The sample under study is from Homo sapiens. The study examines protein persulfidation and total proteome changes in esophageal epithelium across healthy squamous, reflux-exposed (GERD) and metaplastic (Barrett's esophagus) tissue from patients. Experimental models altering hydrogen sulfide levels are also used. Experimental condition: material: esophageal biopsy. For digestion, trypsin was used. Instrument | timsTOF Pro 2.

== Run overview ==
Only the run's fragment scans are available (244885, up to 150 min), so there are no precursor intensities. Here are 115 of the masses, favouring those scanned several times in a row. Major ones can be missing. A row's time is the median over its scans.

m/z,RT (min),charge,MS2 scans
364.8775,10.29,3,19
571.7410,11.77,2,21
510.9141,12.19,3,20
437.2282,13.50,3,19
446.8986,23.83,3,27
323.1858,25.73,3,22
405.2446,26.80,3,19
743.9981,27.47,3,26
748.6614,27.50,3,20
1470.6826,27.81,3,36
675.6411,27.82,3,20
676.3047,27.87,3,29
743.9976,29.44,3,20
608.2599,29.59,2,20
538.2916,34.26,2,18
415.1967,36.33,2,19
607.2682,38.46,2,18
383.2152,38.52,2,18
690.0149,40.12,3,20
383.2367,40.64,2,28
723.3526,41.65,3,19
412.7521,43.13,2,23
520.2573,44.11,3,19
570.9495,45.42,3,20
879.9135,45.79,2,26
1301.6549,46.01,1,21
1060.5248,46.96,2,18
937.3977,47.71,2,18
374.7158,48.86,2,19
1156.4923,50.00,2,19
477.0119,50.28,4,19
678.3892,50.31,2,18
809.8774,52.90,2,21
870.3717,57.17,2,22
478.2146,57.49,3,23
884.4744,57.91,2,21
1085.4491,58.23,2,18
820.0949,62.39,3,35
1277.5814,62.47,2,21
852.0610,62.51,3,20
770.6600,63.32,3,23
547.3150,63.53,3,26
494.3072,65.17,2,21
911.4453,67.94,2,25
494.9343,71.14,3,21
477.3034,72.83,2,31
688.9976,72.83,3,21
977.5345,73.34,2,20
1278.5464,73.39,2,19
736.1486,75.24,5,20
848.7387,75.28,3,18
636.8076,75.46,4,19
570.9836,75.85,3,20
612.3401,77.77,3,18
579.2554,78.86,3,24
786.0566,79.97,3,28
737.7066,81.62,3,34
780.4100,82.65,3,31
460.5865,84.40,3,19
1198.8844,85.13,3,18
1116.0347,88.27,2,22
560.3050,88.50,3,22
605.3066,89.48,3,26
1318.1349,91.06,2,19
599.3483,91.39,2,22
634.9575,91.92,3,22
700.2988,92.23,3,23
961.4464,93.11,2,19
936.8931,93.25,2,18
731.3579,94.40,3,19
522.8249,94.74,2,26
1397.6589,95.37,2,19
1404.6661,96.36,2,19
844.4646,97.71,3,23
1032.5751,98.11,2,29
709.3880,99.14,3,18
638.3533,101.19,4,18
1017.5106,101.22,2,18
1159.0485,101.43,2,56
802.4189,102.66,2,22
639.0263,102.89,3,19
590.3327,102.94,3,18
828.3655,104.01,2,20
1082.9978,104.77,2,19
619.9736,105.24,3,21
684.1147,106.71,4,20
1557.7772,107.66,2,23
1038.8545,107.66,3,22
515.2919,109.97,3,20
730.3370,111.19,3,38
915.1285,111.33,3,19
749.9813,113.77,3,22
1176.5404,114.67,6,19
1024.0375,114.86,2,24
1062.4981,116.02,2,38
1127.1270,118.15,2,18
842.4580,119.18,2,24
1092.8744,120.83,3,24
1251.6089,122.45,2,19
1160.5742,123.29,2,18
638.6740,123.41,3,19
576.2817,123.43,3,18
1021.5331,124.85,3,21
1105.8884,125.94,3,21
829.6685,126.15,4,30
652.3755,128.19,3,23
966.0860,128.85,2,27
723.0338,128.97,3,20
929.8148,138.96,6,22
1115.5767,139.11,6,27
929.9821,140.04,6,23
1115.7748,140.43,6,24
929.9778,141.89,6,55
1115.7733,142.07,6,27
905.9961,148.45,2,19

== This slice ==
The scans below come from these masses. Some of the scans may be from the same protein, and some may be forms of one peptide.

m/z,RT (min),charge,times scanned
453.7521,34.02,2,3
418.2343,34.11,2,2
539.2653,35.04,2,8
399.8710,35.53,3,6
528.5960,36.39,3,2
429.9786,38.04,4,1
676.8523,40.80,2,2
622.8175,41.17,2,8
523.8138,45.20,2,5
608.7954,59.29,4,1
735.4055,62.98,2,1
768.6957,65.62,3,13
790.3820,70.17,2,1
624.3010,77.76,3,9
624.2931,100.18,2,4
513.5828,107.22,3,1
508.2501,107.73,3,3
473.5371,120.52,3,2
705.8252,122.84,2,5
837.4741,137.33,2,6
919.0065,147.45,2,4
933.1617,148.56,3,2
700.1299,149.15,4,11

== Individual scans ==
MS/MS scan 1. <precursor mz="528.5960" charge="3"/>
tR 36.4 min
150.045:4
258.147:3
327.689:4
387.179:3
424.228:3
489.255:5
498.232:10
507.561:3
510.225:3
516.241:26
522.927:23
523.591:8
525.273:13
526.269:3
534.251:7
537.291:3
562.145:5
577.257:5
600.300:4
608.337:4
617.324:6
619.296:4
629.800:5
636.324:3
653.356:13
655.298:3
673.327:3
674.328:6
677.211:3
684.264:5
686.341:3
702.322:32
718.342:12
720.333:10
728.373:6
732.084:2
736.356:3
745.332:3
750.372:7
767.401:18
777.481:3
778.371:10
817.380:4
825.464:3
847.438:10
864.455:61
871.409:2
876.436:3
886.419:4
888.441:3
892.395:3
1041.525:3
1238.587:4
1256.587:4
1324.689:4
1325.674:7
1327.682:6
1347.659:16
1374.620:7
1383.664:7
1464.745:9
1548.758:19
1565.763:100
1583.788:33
Top candidate: EEKFWPNKNTYK [0.99]
From: Serpin B3 (SERPINB3, P29508) (or a close relative)
Fragment ions:
387.179 → b3
516.241 → b4-H2O
522.927 → parent-NH3 3+
525.273 → y4
534.251 → b4
636.324 → y5-NH3
653.356 → y5
702.322 → b5-H2O
718.342 → internal PNKNTY
720.333 → b5
750.372 → y6-NH3
767.401 → y6
817.380 → b6
847.438 → y7-NH3
864.455 → y7
1041.525 → b8-H2O
1256.587 → b10-H2O
1325.674 → y10

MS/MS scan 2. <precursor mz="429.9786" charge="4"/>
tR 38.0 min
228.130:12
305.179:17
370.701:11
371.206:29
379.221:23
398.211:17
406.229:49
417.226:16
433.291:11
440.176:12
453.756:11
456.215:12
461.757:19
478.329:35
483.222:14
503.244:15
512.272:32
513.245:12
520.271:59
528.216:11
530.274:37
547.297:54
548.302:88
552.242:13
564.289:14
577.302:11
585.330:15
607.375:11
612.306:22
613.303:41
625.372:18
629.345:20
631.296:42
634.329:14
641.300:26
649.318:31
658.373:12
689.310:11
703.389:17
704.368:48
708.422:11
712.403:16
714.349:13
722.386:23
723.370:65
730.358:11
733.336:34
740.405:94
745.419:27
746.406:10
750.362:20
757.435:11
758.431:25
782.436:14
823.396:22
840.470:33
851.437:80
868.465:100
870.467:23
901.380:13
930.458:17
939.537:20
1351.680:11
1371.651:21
Top candidate: KVLHFDQVTENTTGK [0.99]
From: Serpin B3 (SERPINB3, P29508)
Fragment ions:
305.179 → y3
370.701 → b6 2+
406.229 → y4
503.244 → y5-NH3
513.245 → internal LHFD
520.271 → y5
528.216 → internal HFDQ
530.274 → y14 3+
607.375 → b5-H2O
625.372 → b5
631.296 → y6-H2O
649.318 → y6
722.386 → b6-H2O
723.370 → b6-NH3
733.336 → y7-NH3
740.405 → b6
750.362 → y7
840.470 → a7
851.437 → b7-NH3
868.465 → b7

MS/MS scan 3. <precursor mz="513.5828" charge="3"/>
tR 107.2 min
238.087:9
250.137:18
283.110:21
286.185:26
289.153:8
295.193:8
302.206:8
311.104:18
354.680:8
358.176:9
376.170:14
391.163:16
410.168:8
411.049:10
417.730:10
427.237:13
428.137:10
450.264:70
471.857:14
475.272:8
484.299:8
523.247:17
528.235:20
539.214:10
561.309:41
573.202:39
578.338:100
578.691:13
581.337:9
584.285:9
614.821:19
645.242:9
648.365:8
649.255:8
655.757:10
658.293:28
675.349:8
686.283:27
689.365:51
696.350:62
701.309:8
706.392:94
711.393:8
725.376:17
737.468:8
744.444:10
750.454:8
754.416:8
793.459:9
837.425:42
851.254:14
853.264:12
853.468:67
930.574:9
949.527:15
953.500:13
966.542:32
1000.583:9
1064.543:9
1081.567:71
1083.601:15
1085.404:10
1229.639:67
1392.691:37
Top candidate: FM[Dioxidation]FDLFQQFRK [0.90]
From: Serpin B3 (SERPINB3, P29508) (or a close relative)
Fragment ions:
283.110 → a2
286.185 → y2-NH3
311.104 → b2
427.237 → y6 2+
475.272 → y7-NH3 2+
539.214 → internal M[Dioxidation]FDL
561.309 → y4-NH3
573.202 → b4
578.338 → y4
614.821 → y9 2+
686.283 → b5
689.365 → y5-NH3
696.350 → y10 2+
706.392 → y5
853.468 → y6
949.527 → y7-NH3
966.542 → y7
1064.543 → y8-NH3
1081.567 → y8

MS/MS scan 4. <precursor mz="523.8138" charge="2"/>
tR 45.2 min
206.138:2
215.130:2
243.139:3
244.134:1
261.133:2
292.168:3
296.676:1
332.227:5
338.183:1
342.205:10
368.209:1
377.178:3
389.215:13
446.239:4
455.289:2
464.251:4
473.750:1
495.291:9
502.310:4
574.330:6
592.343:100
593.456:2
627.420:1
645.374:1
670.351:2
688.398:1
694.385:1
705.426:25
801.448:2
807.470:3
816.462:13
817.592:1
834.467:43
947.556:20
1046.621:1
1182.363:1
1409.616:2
Top candidate: VLEIPYKGK [0.99]
From: Serpin B3 (SERPINB3, P29508) (or a close relative)
Fragment ions:
296.676 → y5 2+
332.227 → y3
342.205 → b3
389.215 → internal PYK
446.239 → internal PYKG
455.289 → b4
495.291 → y4
592.343 → y5
688.398 → y6-NH3
705.426 → y6
816.462 → y7-H2O
834.467 → y7
947.556 → y8
1046.621 → parent

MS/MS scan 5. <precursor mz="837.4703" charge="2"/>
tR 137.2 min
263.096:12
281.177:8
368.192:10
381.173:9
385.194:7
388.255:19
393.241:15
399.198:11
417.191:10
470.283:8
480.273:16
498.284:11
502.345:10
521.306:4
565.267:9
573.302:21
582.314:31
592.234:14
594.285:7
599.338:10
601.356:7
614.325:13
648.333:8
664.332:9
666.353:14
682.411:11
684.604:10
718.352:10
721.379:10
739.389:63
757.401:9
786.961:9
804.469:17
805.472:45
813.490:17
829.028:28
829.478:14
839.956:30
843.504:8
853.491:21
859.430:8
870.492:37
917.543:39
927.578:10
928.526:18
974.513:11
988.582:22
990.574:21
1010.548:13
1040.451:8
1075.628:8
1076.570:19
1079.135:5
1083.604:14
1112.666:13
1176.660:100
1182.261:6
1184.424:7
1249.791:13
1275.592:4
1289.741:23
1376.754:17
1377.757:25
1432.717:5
Top candidate: SPISITSALGM[Oxidation]VLLGAK [0.90]
From: Serpin B3 (SERPINB3, P29508) (or a close relative)
Fragment ions:
388.255 → y4
480.273 → b5-H2O
498.284 → b5
599.338 → b6
739.389 → b8-H2O
757.401 → b8
804.469 → y8
805.472 → parent-CH4SO 2+
870.492 → b9
917.543 → y9
988.582 → y10
1010.548 → b11-CH4SO
1075.628 → y11
1112.666 → y12-CH4SO
1176.660 → y12
1289.741 → y13

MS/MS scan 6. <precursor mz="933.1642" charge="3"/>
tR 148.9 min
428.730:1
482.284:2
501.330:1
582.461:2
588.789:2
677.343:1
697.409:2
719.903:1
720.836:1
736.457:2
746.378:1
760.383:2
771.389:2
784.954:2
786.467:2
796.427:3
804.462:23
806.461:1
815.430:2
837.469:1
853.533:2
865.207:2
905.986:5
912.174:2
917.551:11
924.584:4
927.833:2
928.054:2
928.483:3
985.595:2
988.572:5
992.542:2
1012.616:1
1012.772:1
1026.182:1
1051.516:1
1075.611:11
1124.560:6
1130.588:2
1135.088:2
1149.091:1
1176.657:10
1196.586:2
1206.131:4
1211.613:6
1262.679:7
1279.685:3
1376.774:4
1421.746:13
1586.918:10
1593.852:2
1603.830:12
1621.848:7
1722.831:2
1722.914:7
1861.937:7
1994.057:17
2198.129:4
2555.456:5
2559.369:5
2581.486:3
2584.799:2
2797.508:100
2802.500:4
Compared with scan 5, this peptide measures about 1123.54 Da heavier. Shared peaks include that scan's y8, y9, y10, y11 and y12. Shifted by that mass: scan 5's b5 to 1621.848 (b14 here), b6 to 1722.914 (b15 here), b9 to 1994.057 (b18 here).
Top candidate: KSKENNIFYSPISITSALGM[Oxidation]VLLGAK [0.90]
From: Serpin B3 (SERPINB3, P29508) (or a close relative)
Fragment ions:
501.330 → y5
746.378 → b13-NH3 2+
784.954 → y16-H2O 2+
796.427 → b7-H2O
804.462 → y8
837.469 → y17 2+
917.551 → y9
924.584 → y10-CH4SO
988.572 → y10
992.542 → y19 2+
1075.611 → y11
1124.560 → b9
1149.091 → b21 2+
1176.657 → y12
1211.613 → b10
1376.774 → y14
1421.746 → b12
1586.918 → y16
1593.852 → a14
1603.830 → b14-H2O
1621.848 → b14
1722.914 → b15
1994.057 → b18
2198.129 → b20
2797.508 → parent

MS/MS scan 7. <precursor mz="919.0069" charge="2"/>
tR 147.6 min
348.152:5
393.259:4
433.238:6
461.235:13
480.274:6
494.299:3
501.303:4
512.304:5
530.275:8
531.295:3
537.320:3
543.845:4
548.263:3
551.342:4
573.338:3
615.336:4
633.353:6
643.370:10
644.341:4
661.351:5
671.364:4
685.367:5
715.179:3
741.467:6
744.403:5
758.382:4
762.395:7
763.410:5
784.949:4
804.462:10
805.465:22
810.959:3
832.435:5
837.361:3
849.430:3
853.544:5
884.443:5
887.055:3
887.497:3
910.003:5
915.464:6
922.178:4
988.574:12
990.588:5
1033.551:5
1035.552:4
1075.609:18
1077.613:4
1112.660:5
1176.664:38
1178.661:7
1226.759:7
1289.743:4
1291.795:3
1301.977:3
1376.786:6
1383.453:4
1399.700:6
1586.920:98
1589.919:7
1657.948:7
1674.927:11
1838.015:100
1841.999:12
Compared with scan 5, this peptide measures about 163.07 Da heavier. Shared peaks include scan 5's y8, y10, y11, y12 and y13. Shifted by that mass: scan 5's b5 to 661.351 (b6 here), b6 to 762.395 (b7 here), b9 to 1033.551 (b10 here).
Top candidate: YSPISITSALGM[Oxidation]VLLGAK [0.90]
From: Serpin B3 (SERPINB3, P29508) (or a close relative)
Fragment ions:
348.152 → b3
461.235 → b4
512.304 → internal PISIT
548.263 → b5
633.353 → a6
661.351 → b6
744.403 → b7-H2O
762.395 → b7
784.949 → y16-H2O 2+
804.462 → y8
849.430 → b8
853.544 → y9-CH4SO
910.003 → parent-H2O 2+
988.574 → y10
1033.551 → b10
1075.609 → y11
1112.660 → y12-CH4SO
1176.664 → y12
1289.743 → y13
1376.786 → y14
1586.920 → y16

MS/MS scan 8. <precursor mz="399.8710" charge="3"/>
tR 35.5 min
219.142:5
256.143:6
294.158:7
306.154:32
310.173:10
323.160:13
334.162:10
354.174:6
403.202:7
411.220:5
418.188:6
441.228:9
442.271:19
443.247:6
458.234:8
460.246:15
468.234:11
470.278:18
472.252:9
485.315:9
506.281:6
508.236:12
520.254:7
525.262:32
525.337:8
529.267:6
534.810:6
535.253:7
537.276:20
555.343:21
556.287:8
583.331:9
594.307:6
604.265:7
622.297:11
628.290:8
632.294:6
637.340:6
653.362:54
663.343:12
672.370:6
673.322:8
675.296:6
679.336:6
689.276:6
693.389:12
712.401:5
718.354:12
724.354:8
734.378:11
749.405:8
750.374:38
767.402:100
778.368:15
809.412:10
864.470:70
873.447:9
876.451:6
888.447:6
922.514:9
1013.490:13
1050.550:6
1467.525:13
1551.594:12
Against scan 1, this peptide measures about 386.17 Da lighter. The peaks in common include that scan's y4, y5, y6 and y7.
Top candidate: FWPNKNTYK [0.99]
From: Serpin B3 (SERPINB3, P29508) (or a close relative)
Fragment ions:
306.154 → a2
310.173 → y2
411.220 → y3
458.234 → internal NKNT
508.236 → y4-NH3
525.262 → y4
653.362 → y5
718.354 → internal PNKNTY
749.405 → y6-H2O
750.374 → y6-NH3
767.402 → y6
864.470 → y7
888.447 → b7
1050.550 → y8

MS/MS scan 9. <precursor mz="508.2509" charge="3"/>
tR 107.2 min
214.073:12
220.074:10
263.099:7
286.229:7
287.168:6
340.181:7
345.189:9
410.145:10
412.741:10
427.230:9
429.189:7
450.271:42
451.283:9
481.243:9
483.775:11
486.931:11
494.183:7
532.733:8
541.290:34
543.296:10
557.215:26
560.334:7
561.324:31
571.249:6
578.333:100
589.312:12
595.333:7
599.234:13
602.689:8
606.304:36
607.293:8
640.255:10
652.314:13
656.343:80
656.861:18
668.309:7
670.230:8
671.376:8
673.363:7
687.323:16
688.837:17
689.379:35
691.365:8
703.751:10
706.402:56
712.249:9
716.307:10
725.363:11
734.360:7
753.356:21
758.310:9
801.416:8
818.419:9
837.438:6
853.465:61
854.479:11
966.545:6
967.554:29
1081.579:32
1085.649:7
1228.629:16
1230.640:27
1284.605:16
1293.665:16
Relative to scan 3, this peptide measures about 16.00 Da lighter. Recurring here: scan 3's y4, y5, y6, y6 2+, y7 and y8. Shifted by that mass: scan 3's b4 to 557.215.
Top candidate: FM[Oxidation]FDLFQQFRK [0.99]
From: Serpin B3 (SERPINB3, P29508) (or a close relative)
Fragment ions:
263.099 → internal FD
345.189 → y5-NH3 2+
427.230 → y6 2+
450.271 → y3
483.775 → y7 2+
541.290 → y8 2+
557.215 → b4
561.324 → y4-NH3
578.333 → y4
606.304 → y9-NH3 2+
688.837 → b10 2+
689.379 → y5-NH3
706.402 → y5
753.356 → b6-CH4SO
853.465 → y6
966.545 → y7
1081.579 → y8
1228.629 → y9

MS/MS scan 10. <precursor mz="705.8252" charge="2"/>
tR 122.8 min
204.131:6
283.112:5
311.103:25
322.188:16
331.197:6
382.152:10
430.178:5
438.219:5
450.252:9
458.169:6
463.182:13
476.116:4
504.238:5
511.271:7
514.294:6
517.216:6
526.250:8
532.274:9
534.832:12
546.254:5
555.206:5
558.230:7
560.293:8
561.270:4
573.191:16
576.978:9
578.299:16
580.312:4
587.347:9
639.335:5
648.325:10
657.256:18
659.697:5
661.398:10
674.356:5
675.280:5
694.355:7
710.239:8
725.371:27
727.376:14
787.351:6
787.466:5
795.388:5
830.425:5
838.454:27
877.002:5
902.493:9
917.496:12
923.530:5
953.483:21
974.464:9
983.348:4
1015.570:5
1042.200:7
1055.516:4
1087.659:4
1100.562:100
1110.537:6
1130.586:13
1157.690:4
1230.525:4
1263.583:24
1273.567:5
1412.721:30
Relative to scan 3, the neutral mass is about 128.09 Da lighter. Shared peaks include that scan's b2 and b4. Shifted by that mass: scan 3's y4 to 450.252 (y3 here), y5 to 578.299 (y4 here), y6 to 725.371 (y5 here), y7 to 838.454 (y6 here), y8 to 953.483 (y7 here).
Top candidate: FM[Dioxidation]FDLFQQFR [0.90]
From: Serpin B3 (SERPINB3, P29508) (or a close relative)
Fragment ions:
283.112 → a2
311.103 → b2
322.188 → y2
430.178 → a3
450.252 → y3
458.169 → b3
560.293 → y4-H2O
561.270 → y4-NH3
573.191 → b4
578.299 → y4
725.371 → y5
838.454 → y6
953.483 → y7
1100.562 → y8
1263.583 → y9

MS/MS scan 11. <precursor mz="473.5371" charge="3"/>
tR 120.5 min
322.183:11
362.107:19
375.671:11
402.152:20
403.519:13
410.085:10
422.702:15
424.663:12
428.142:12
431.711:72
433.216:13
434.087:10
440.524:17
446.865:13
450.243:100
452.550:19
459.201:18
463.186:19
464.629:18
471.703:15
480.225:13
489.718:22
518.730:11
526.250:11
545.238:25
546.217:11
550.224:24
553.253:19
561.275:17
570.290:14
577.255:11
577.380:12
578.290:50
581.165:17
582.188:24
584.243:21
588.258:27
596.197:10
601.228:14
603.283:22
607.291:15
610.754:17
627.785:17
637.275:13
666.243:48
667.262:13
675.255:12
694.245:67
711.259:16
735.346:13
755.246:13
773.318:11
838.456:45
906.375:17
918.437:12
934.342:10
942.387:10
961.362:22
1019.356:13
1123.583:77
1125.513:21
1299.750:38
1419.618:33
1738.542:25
Top candidate: FM[Oxidation]FDLFQQFR and an aluminium ion in place of three protons (+23.958 Da), position not fixed by the fragments [0.30]
From: Serpin B3 (SERPINB3, P29508) (or a close relative), if the peptide is right
Fragment ions:
322.183 → y2
433.216 → y3-NH3
450.243 → y3
480.225 → y7-H2O 2+
561.275 → y4-NH3
578.290 → y4
581.165 → b4
694.245 → b5
838.456 → y6

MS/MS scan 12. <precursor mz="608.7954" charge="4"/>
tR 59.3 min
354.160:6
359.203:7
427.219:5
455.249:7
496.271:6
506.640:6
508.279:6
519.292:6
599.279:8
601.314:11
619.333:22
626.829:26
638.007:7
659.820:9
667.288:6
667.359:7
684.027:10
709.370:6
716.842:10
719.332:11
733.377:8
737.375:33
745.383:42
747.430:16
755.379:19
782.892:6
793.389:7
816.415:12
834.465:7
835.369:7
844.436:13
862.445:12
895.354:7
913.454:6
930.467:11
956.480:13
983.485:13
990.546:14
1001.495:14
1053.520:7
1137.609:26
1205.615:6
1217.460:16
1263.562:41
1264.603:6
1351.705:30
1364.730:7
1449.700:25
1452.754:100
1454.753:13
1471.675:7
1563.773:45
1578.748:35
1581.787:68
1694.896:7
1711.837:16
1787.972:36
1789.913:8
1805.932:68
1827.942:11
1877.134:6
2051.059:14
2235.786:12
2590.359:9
Top candidate: KFYQTSVESVDFANAPEESRK [0.90]
From: Serpin B3 (SERPINB3, P29508)
Fragment ions:
519.292 → y4
599.279 → internal PEESR
716.842 → y13-NH3 2+
737.375 → b6-H2O
745.383 → y6
755.379 → b6
816.415 → y7
913.454 → y8-NH3
930.467 → y8
983.485 → b8
1001.495 → y9
1449.700 → y13
1578.748 → y14
Probably mixed in: ELETVDFKDKLEETK/3 at m/z 608.65, with y5 619.333, y6 747.430, y8 990.546, b10 1205.615, y11 1351.705, y12 1452.754, y14 1694.896

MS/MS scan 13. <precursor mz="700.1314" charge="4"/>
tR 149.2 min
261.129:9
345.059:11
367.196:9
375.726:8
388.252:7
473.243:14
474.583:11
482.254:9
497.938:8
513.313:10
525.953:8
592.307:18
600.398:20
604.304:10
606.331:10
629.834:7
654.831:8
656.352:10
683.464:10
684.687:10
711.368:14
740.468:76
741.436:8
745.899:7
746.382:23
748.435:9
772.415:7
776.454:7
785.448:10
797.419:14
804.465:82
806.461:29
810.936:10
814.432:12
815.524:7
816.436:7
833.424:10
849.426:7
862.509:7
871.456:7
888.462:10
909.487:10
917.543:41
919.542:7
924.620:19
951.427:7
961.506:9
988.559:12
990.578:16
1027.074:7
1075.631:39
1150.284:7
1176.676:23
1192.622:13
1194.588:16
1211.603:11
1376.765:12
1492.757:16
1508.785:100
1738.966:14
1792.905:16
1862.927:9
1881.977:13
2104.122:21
Same neutral mass as scan 6, in a different charge state and at about the same time. The peaks in common include that scan's b10, y8, y9, y11, y12 and y14.
Top candidate: KSKENNIFYSPISITSALGM[Oxidation]VLLGAK [0.90]
From: Serpin B3 (SERPINB3, P29508) (or a close relative)
Fragment ions:
388.252 → y4
474.583 → b12 3+
600.398 → y6
654.831 → b11 2+
711.368 → b12 2+
740.468 → y8-CH4SO
745.899 → b13-H2O 2+
746.382 → b13-NH3 2+
785.448 → y16-NH3 2+
797.419 → b7-NH3
804.465 → y8
814.432 → b7
917.543 → y9
961.506 → b8
1075.631 → y11
1176.676 → y12
1194.588 → b10-NH3
1211.603 → b10
1376.765 → y14
1508.785 → b13
1792.905 → b16-NH3

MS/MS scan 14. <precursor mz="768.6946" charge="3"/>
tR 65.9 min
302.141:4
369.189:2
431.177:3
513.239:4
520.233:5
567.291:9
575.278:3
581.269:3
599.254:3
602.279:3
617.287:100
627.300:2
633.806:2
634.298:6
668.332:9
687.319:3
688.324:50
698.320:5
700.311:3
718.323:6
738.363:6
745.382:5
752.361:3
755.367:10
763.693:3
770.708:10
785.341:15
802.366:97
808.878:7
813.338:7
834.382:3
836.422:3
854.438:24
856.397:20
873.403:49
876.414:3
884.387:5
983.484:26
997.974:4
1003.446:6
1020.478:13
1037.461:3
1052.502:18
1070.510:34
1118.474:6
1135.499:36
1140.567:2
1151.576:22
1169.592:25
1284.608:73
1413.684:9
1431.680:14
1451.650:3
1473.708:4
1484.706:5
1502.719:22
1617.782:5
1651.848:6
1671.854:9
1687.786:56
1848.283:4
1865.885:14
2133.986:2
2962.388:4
Compared with scan 12, the neutral mass is about 128.09 Da lighter. Shared peaks include that scan's b6 and b8. Moved by the same mass: scan 12's y6 to 617.287 (y5 here), y7 to 688.324 (y6 here), y8 to 802.366 (y7 here), y9 to 873.403 (y8 here).
Top candidate: KFYQTSVESVDFANAPEESR [0.99]
From: Serpin B3 (SERPINB3, P29508)
Fragment ions:
369.189 → b6-H2O 2+
431.177 → internal ESVD
520.233 → y4
567.291 → b4
617.287 → y5
633.806 → b11-H2O 2+
634.298 → b11-NH3 2+
668.332 → b5
688.324 → y6
755.367 → b6
785.341 → y7-NH3
802.366 → y7
808.878 → b14 2+
836.422 → b7-H2O
854.438 → b7
873.403 → y8
983.484 → b8
1003.446 → y9-NH3
1020.478 → y9
1052.502 → b9-H2O
1070.510 → b9
1118.474 → y10-NH3
1135.499 → y10
1151.576 → b10-H2O
1169.592 → b10
1284.608 → b11
1413.684 → b12-H2O
1431.680 → b12
1484.706 → b13-H2O
1502.719 → b13
1687.786 → b15

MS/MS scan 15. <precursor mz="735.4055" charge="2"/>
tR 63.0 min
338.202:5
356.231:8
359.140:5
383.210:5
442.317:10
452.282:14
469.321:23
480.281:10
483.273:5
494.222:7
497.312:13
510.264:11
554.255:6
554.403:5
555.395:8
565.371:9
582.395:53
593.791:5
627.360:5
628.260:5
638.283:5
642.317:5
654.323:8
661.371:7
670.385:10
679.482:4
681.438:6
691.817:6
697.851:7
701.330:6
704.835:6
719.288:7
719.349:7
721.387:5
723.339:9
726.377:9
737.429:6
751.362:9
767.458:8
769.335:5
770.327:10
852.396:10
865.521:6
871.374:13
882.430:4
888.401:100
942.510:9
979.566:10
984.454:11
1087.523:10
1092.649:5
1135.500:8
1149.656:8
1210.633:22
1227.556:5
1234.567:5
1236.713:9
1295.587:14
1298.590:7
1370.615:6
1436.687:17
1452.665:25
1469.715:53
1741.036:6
Top candidate: IKNLIPEGNIGSNT [0.99]
From: Serpin B3 (SERPINB3, P29508)
Fragment ions:
356.231 → b3
452.282 → b4-NH3
469.321 → b4
554.403 → a5
565.371 → b5-NH3
582.395 → b5
865.521 → b8
871.374 → y9-NH3
888.401 → y9
979.566 → b9
984.454 → y10-NH3
1092.649 → b10
1149.656 → b11
1210.633 → y12-H2O
1236.713 → b12

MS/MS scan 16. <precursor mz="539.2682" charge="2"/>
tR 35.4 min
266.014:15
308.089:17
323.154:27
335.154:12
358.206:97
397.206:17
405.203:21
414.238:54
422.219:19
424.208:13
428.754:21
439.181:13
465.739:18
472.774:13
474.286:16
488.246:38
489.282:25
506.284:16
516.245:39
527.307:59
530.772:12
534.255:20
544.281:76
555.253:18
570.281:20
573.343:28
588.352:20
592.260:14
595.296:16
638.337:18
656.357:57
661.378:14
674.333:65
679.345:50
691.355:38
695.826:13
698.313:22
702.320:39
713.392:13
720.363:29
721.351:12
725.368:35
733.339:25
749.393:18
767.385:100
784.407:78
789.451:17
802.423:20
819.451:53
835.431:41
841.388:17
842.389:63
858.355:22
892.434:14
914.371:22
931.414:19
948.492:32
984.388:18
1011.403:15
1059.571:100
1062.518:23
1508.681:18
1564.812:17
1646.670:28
Top candidate: EEKFWPNK [0.99]
From: Serpin B3 (SERPINB3, P29508) (or a close relative)
Fragment ions:
358.206 → y3
465.739 → y7-H2O 2+
516.245 → b4-H2O
534.255 → b4
544.281 → y4
674.333 → y5-NH3
691.355 → y5
702.320 → b5-H2O
802.423 → y6-NH3
819.451 → y6
948.492 → y7

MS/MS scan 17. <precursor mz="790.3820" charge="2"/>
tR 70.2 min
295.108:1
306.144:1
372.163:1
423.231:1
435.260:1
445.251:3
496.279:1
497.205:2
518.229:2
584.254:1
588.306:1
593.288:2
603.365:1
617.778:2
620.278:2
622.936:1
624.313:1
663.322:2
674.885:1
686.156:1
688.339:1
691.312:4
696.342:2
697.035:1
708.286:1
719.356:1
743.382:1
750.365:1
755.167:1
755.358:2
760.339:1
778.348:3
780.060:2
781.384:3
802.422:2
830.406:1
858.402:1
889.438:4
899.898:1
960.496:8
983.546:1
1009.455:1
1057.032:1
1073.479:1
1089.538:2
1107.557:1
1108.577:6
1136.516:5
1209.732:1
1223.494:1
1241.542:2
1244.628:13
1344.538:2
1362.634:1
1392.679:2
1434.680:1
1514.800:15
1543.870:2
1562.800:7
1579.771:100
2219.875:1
Top candidate: TSFHFASLEDVQAK [0.99]
From: Serpin B3 (SERPINB3, P29508)
Fragment ions:
617.778 → b11 2+
620.278 → b5
663.322 → a6
691.312 → b6
696.342 → y12 2+
760.339 → b7-H2O
778.348 → b7
781.384 → parent-H2O 2+
802.422 → y7
960.496 → y9
1089.538 → y10-H2O
1107.557 → y10
1244.628 → y11
1362.634 → b12
1579.771 → parent

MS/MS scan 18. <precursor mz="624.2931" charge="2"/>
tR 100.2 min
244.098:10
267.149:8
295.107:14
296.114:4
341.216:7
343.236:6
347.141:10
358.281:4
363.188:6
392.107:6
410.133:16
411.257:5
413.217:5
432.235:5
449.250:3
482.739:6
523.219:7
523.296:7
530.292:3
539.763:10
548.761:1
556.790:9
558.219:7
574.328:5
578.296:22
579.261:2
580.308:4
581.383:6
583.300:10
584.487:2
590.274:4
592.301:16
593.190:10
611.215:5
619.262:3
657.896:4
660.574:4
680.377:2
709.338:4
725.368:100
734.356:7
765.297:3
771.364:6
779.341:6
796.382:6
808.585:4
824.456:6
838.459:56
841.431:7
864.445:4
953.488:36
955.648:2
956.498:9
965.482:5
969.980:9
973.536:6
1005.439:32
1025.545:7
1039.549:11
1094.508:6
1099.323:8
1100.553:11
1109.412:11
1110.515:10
Compared with scan 10, the neutral mass is about 163.06 Da lighter. Shared peaks include that scan's y4, y5, y6, y7 and y8. Moved by the same mass: scan 10's b3 to 295.107 (b2 here), b4 to 410.133 (b3 here).
Top candidate: M[Oxidation]FDLFQQFR [0.99]
From: Serpin B3 (SERPINB3, P29508) (or a close relative)
Fragment ions:
295.107 → b2
363.188 → y5 2+
410.133 → b3
432.235 → y3-H2O
523.219 → b4
578.296 → y4
725.368 → y5
838.459 → y6
953.488 → y7
1100.553 → y8

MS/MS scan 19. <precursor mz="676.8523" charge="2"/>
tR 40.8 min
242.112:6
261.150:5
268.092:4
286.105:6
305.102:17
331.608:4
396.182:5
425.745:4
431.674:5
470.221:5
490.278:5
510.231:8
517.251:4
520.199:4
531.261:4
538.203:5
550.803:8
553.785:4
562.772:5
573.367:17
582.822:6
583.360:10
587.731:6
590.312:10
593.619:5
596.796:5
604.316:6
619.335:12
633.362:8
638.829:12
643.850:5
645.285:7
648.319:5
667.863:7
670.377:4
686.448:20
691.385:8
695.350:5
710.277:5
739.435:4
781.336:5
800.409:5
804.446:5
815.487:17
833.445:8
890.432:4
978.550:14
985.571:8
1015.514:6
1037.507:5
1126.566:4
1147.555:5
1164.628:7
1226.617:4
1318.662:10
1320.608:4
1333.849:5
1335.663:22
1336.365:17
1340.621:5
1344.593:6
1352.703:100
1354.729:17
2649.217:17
Top candidate: STDAYELKIANK [0.90]
From: Serpin B3 (SERPINB3, P29508) (or a close relative)
Fragment ions:
261.150 → y2
286.105 → b3-H2O
520.199 → b5-H2O
538.203 → b5
573.367 → y5
582.822 → y10 2+
686.448 → y6
815.487 → y7
890.432 → b8-H2O
978.550 → y8
1164.628 → y10

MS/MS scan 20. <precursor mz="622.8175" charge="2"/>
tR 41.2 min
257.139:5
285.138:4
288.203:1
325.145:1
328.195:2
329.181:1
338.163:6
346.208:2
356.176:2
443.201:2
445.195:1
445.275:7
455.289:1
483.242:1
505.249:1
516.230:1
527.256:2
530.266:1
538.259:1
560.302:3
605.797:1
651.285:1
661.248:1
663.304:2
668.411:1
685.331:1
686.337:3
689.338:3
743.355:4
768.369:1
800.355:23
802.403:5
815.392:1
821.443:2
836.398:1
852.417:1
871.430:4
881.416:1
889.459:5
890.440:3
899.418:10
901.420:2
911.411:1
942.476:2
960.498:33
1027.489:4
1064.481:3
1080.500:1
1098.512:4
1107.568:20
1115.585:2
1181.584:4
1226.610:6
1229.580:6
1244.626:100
Relative to scan 17, the neutral mass is about 335.13 Da lighter. The peaks in common include that scan's y9 and y10. Shifted by that mass: that scan's b6 to 356.176 (b3 here), b12 to 1027.489 (b9 here).
Top candidate: HFASLEDVQAK [0.99]
From: Serpin B3 (SERPINB3, P29508)
Fragment ions:
257.139 → a2
285.138 → b2
328.195 → y3-H2O
329.181 → y3-NH3
338.163 → b3-H2O
346.208 → y3
356.176 → b3
443.201 → b4
445.195 → internal SLED
445.275 → y4
505.249 → b9-H2O 2+
560.302 → y5
685.331 → b6
689.338 → y6
800.355 → b7
871.430 → a8
881.416 → b8-H2O
889.459 → y8
899.418 → b8
942.476 → y9-H2O
960.498 → y9
1027.489 → b9
1080.500 → b10-H2O
1098.512 → b10
1107.568 → y10
1244.626 → parent

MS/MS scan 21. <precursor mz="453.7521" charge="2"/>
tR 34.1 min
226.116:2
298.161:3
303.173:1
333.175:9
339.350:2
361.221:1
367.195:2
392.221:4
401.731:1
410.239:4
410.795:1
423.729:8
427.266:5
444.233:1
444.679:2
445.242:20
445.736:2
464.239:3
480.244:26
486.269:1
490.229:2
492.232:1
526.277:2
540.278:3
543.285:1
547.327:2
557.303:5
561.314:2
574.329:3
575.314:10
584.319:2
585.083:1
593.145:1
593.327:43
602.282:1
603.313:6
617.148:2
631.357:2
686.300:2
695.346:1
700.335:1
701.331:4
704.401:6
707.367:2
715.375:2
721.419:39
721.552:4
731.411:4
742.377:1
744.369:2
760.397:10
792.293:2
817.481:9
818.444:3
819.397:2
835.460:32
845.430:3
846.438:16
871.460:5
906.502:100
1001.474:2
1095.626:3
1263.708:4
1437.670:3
Top candidate: ANKLFGEK [0.99]
From: Serpin B3 (SERPINB3, P29508) (or a close relative)
Fragment ions:
333.175 → y3
361.221 → y6 2+
410.239 → b4-NH3
427.266 → b4
445.242 → parent-NH3 2+
480.244 → y4
557.303 → b5-NH3
574.329 → b5
575.314 → y5-H2O
593.327 → y5
631.357 → b6
704.401 → y6-NH3
721.419 → y6
742.377 → b7-H2O
760.397 → b7
818.444 → y7-NH3
835.460 → y7
906.502 → parent

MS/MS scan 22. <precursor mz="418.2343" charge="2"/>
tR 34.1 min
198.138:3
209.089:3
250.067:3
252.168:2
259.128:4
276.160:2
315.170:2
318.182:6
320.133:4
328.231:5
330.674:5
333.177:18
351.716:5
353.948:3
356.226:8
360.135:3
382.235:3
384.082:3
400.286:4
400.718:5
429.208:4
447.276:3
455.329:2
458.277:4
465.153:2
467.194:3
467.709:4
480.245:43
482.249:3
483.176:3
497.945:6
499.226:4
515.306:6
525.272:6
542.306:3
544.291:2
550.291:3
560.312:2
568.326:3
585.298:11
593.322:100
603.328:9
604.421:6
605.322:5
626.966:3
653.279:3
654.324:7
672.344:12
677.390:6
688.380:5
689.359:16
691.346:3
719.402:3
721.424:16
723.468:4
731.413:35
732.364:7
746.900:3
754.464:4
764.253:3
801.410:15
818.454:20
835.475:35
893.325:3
Against scan 21, the neutral mass is about 71.04 Da lighter. Shared peaks include that scan's y3, y4, y5 and y6. Moved by the same mass: that scan's b4 to 356.226 (b3 here), b6 to 560.312 (b5 here), b7 to 689.359 (b6 here).
Top candidate: NKLFGEK [0.99]
From: Serpin B3 (SERPINB3, P29508) (or a close relative)
Fragment ions:
259.128 → y2-NH3
276.160 → y2
315.170 → y3-H2O
318.182 → internal LFG
328.231 → a3
333.177 → y3
356.226 → b3
480.245 → y4
542.306 → b5-H2O
560.312 → b5
593.322 → y5
672.344 → b6-NH3
689.359 → b6
721.424 → y6

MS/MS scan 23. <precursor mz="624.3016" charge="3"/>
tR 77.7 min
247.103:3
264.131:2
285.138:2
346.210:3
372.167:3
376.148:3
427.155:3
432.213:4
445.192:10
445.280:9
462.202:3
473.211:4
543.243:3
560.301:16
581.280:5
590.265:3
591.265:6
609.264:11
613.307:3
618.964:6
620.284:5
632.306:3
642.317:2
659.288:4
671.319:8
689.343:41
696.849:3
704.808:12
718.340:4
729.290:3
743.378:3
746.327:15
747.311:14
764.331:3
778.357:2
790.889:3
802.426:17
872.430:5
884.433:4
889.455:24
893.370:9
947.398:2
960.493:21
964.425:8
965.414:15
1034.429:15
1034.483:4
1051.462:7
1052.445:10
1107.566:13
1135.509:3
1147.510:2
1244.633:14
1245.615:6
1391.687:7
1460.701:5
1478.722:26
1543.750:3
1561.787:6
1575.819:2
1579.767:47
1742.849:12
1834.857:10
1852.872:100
Relative to scan 17, this peptide measures about 291.13 Da heavier. The peaks in common include scan 17's y7, y9, y10 and y11.
Top candidate: QYTSFHFASLEDVQAK [0.99]
From: Serpin B3 (SERPINB3, P29508)
Fragment ions:
264.131 → a2
346.210 → y3
372.167 → internal SFH
376.148 → b3-NH3
445.192 → internal SLED
445.280 → y4
462.202 → b4-H2O
473.211 → internal TSFH
560.301 → y5
609.264 → b5-H2O
689.343 → y6
704.808 → b12-H2O 2+
746.327 → b6-H2O
747.311 → b6-NH3
764.331 → b6
802.426 → y7
872.430 → y8-NH3
889.455 → y8
960.493 → y9
964.425 → b8-H2O
965.414 → b8-NH3
1051.462 → b9-H2O
1052.445 → b9-NH3
1107.566 → y10
1244.633 → y11
1391.687 → y12
1460.701 → y13-H2O
1478.722 → y13
1579.767 → y14
1742.849 → y15

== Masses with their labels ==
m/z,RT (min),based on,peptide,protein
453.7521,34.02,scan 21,ANKLFGEK,SERPINB3 (or a close relative)
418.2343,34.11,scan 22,NKLFGEK,SERPINB3 (or a close relative)
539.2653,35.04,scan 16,EEKFWPNK,SERPINB3 (or a close relative)
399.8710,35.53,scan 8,FWPNKNTYK,SERPINB3 (or a close relative)
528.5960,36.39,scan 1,EEKFWPNKNTYK,SERPINB3 (or a close relative)
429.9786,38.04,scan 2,KVLHFDQVTENTTGK,SERPINB3
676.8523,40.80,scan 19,STDAYELKIANK,SERPINB3 (or a close relative)
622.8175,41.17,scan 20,HFASLEDVQAK,SERPINB3
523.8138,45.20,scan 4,VLEIPYKGK,SERPINB3 (or a close relative)
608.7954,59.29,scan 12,KFYQTSVESVDFANAPEESRK,SERPINB3
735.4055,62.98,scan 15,IKNLIPEGNIGSNT,SERPINB3
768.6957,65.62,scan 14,KFYQTSVESVDFANAPEESR,SERPINB3
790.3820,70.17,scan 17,TSFHFASLEDVQAK,SERPINB3
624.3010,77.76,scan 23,QYTSFHFASLEDVQAK,SERPINB3
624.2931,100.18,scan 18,M[Oxidation]FDLFQQFR,SERPINB3 (or a close relative)
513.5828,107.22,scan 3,FM[Dioxidation]FDLFQQFRK,SERPINB3 (or a close relative)
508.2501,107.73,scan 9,FM[Oxidation]FDLFQQFRK,SERPINB3 (or a close relative)
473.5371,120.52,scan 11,"FM[Oxidation]FDLFQQFR and an aluminium ion in place of three protons (+23.958 Da), position not fixed by the fragments (only a guess)","SERPINB3 (or a close relative), if the peptide is right"
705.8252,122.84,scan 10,FM[Dioxidation]FDLFQQFR,SERPINB3 (or a close relative)
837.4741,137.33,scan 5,SPISITSALGM[Oxidation]VLLGAK,SERPINB3 (or a close relative)
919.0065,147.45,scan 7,YSPISITSALGM[Oxidation]VLLGAK,SERPINB3 (or a close relative)
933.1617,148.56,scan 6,KSKENNIFYSPISITSALGM[Oxidation]VLLGAK,SERPINB3 (or a close relative)
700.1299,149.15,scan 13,KSKENNIFYSPISITSALGM[Oxidation]VLLGAK,SERPINB3 (or a close relative)

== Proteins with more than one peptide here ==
- Scans 1, 2, 3, 4, 5, 6, 7, 8, 9, 10, 12, 13, 14, 15, 16, 17, 18, 19, 20, 21, 22 and 23: 20 peptides of Serpin B3 (SERPINB3, P29508). These scans cover residues 11-46, 55-69, 95-111, 125-145, 159-172, 197-208 and 215-239 of its 390 residues. 13 of the peptides could also come from a close relative. Scan 11 may belong here too.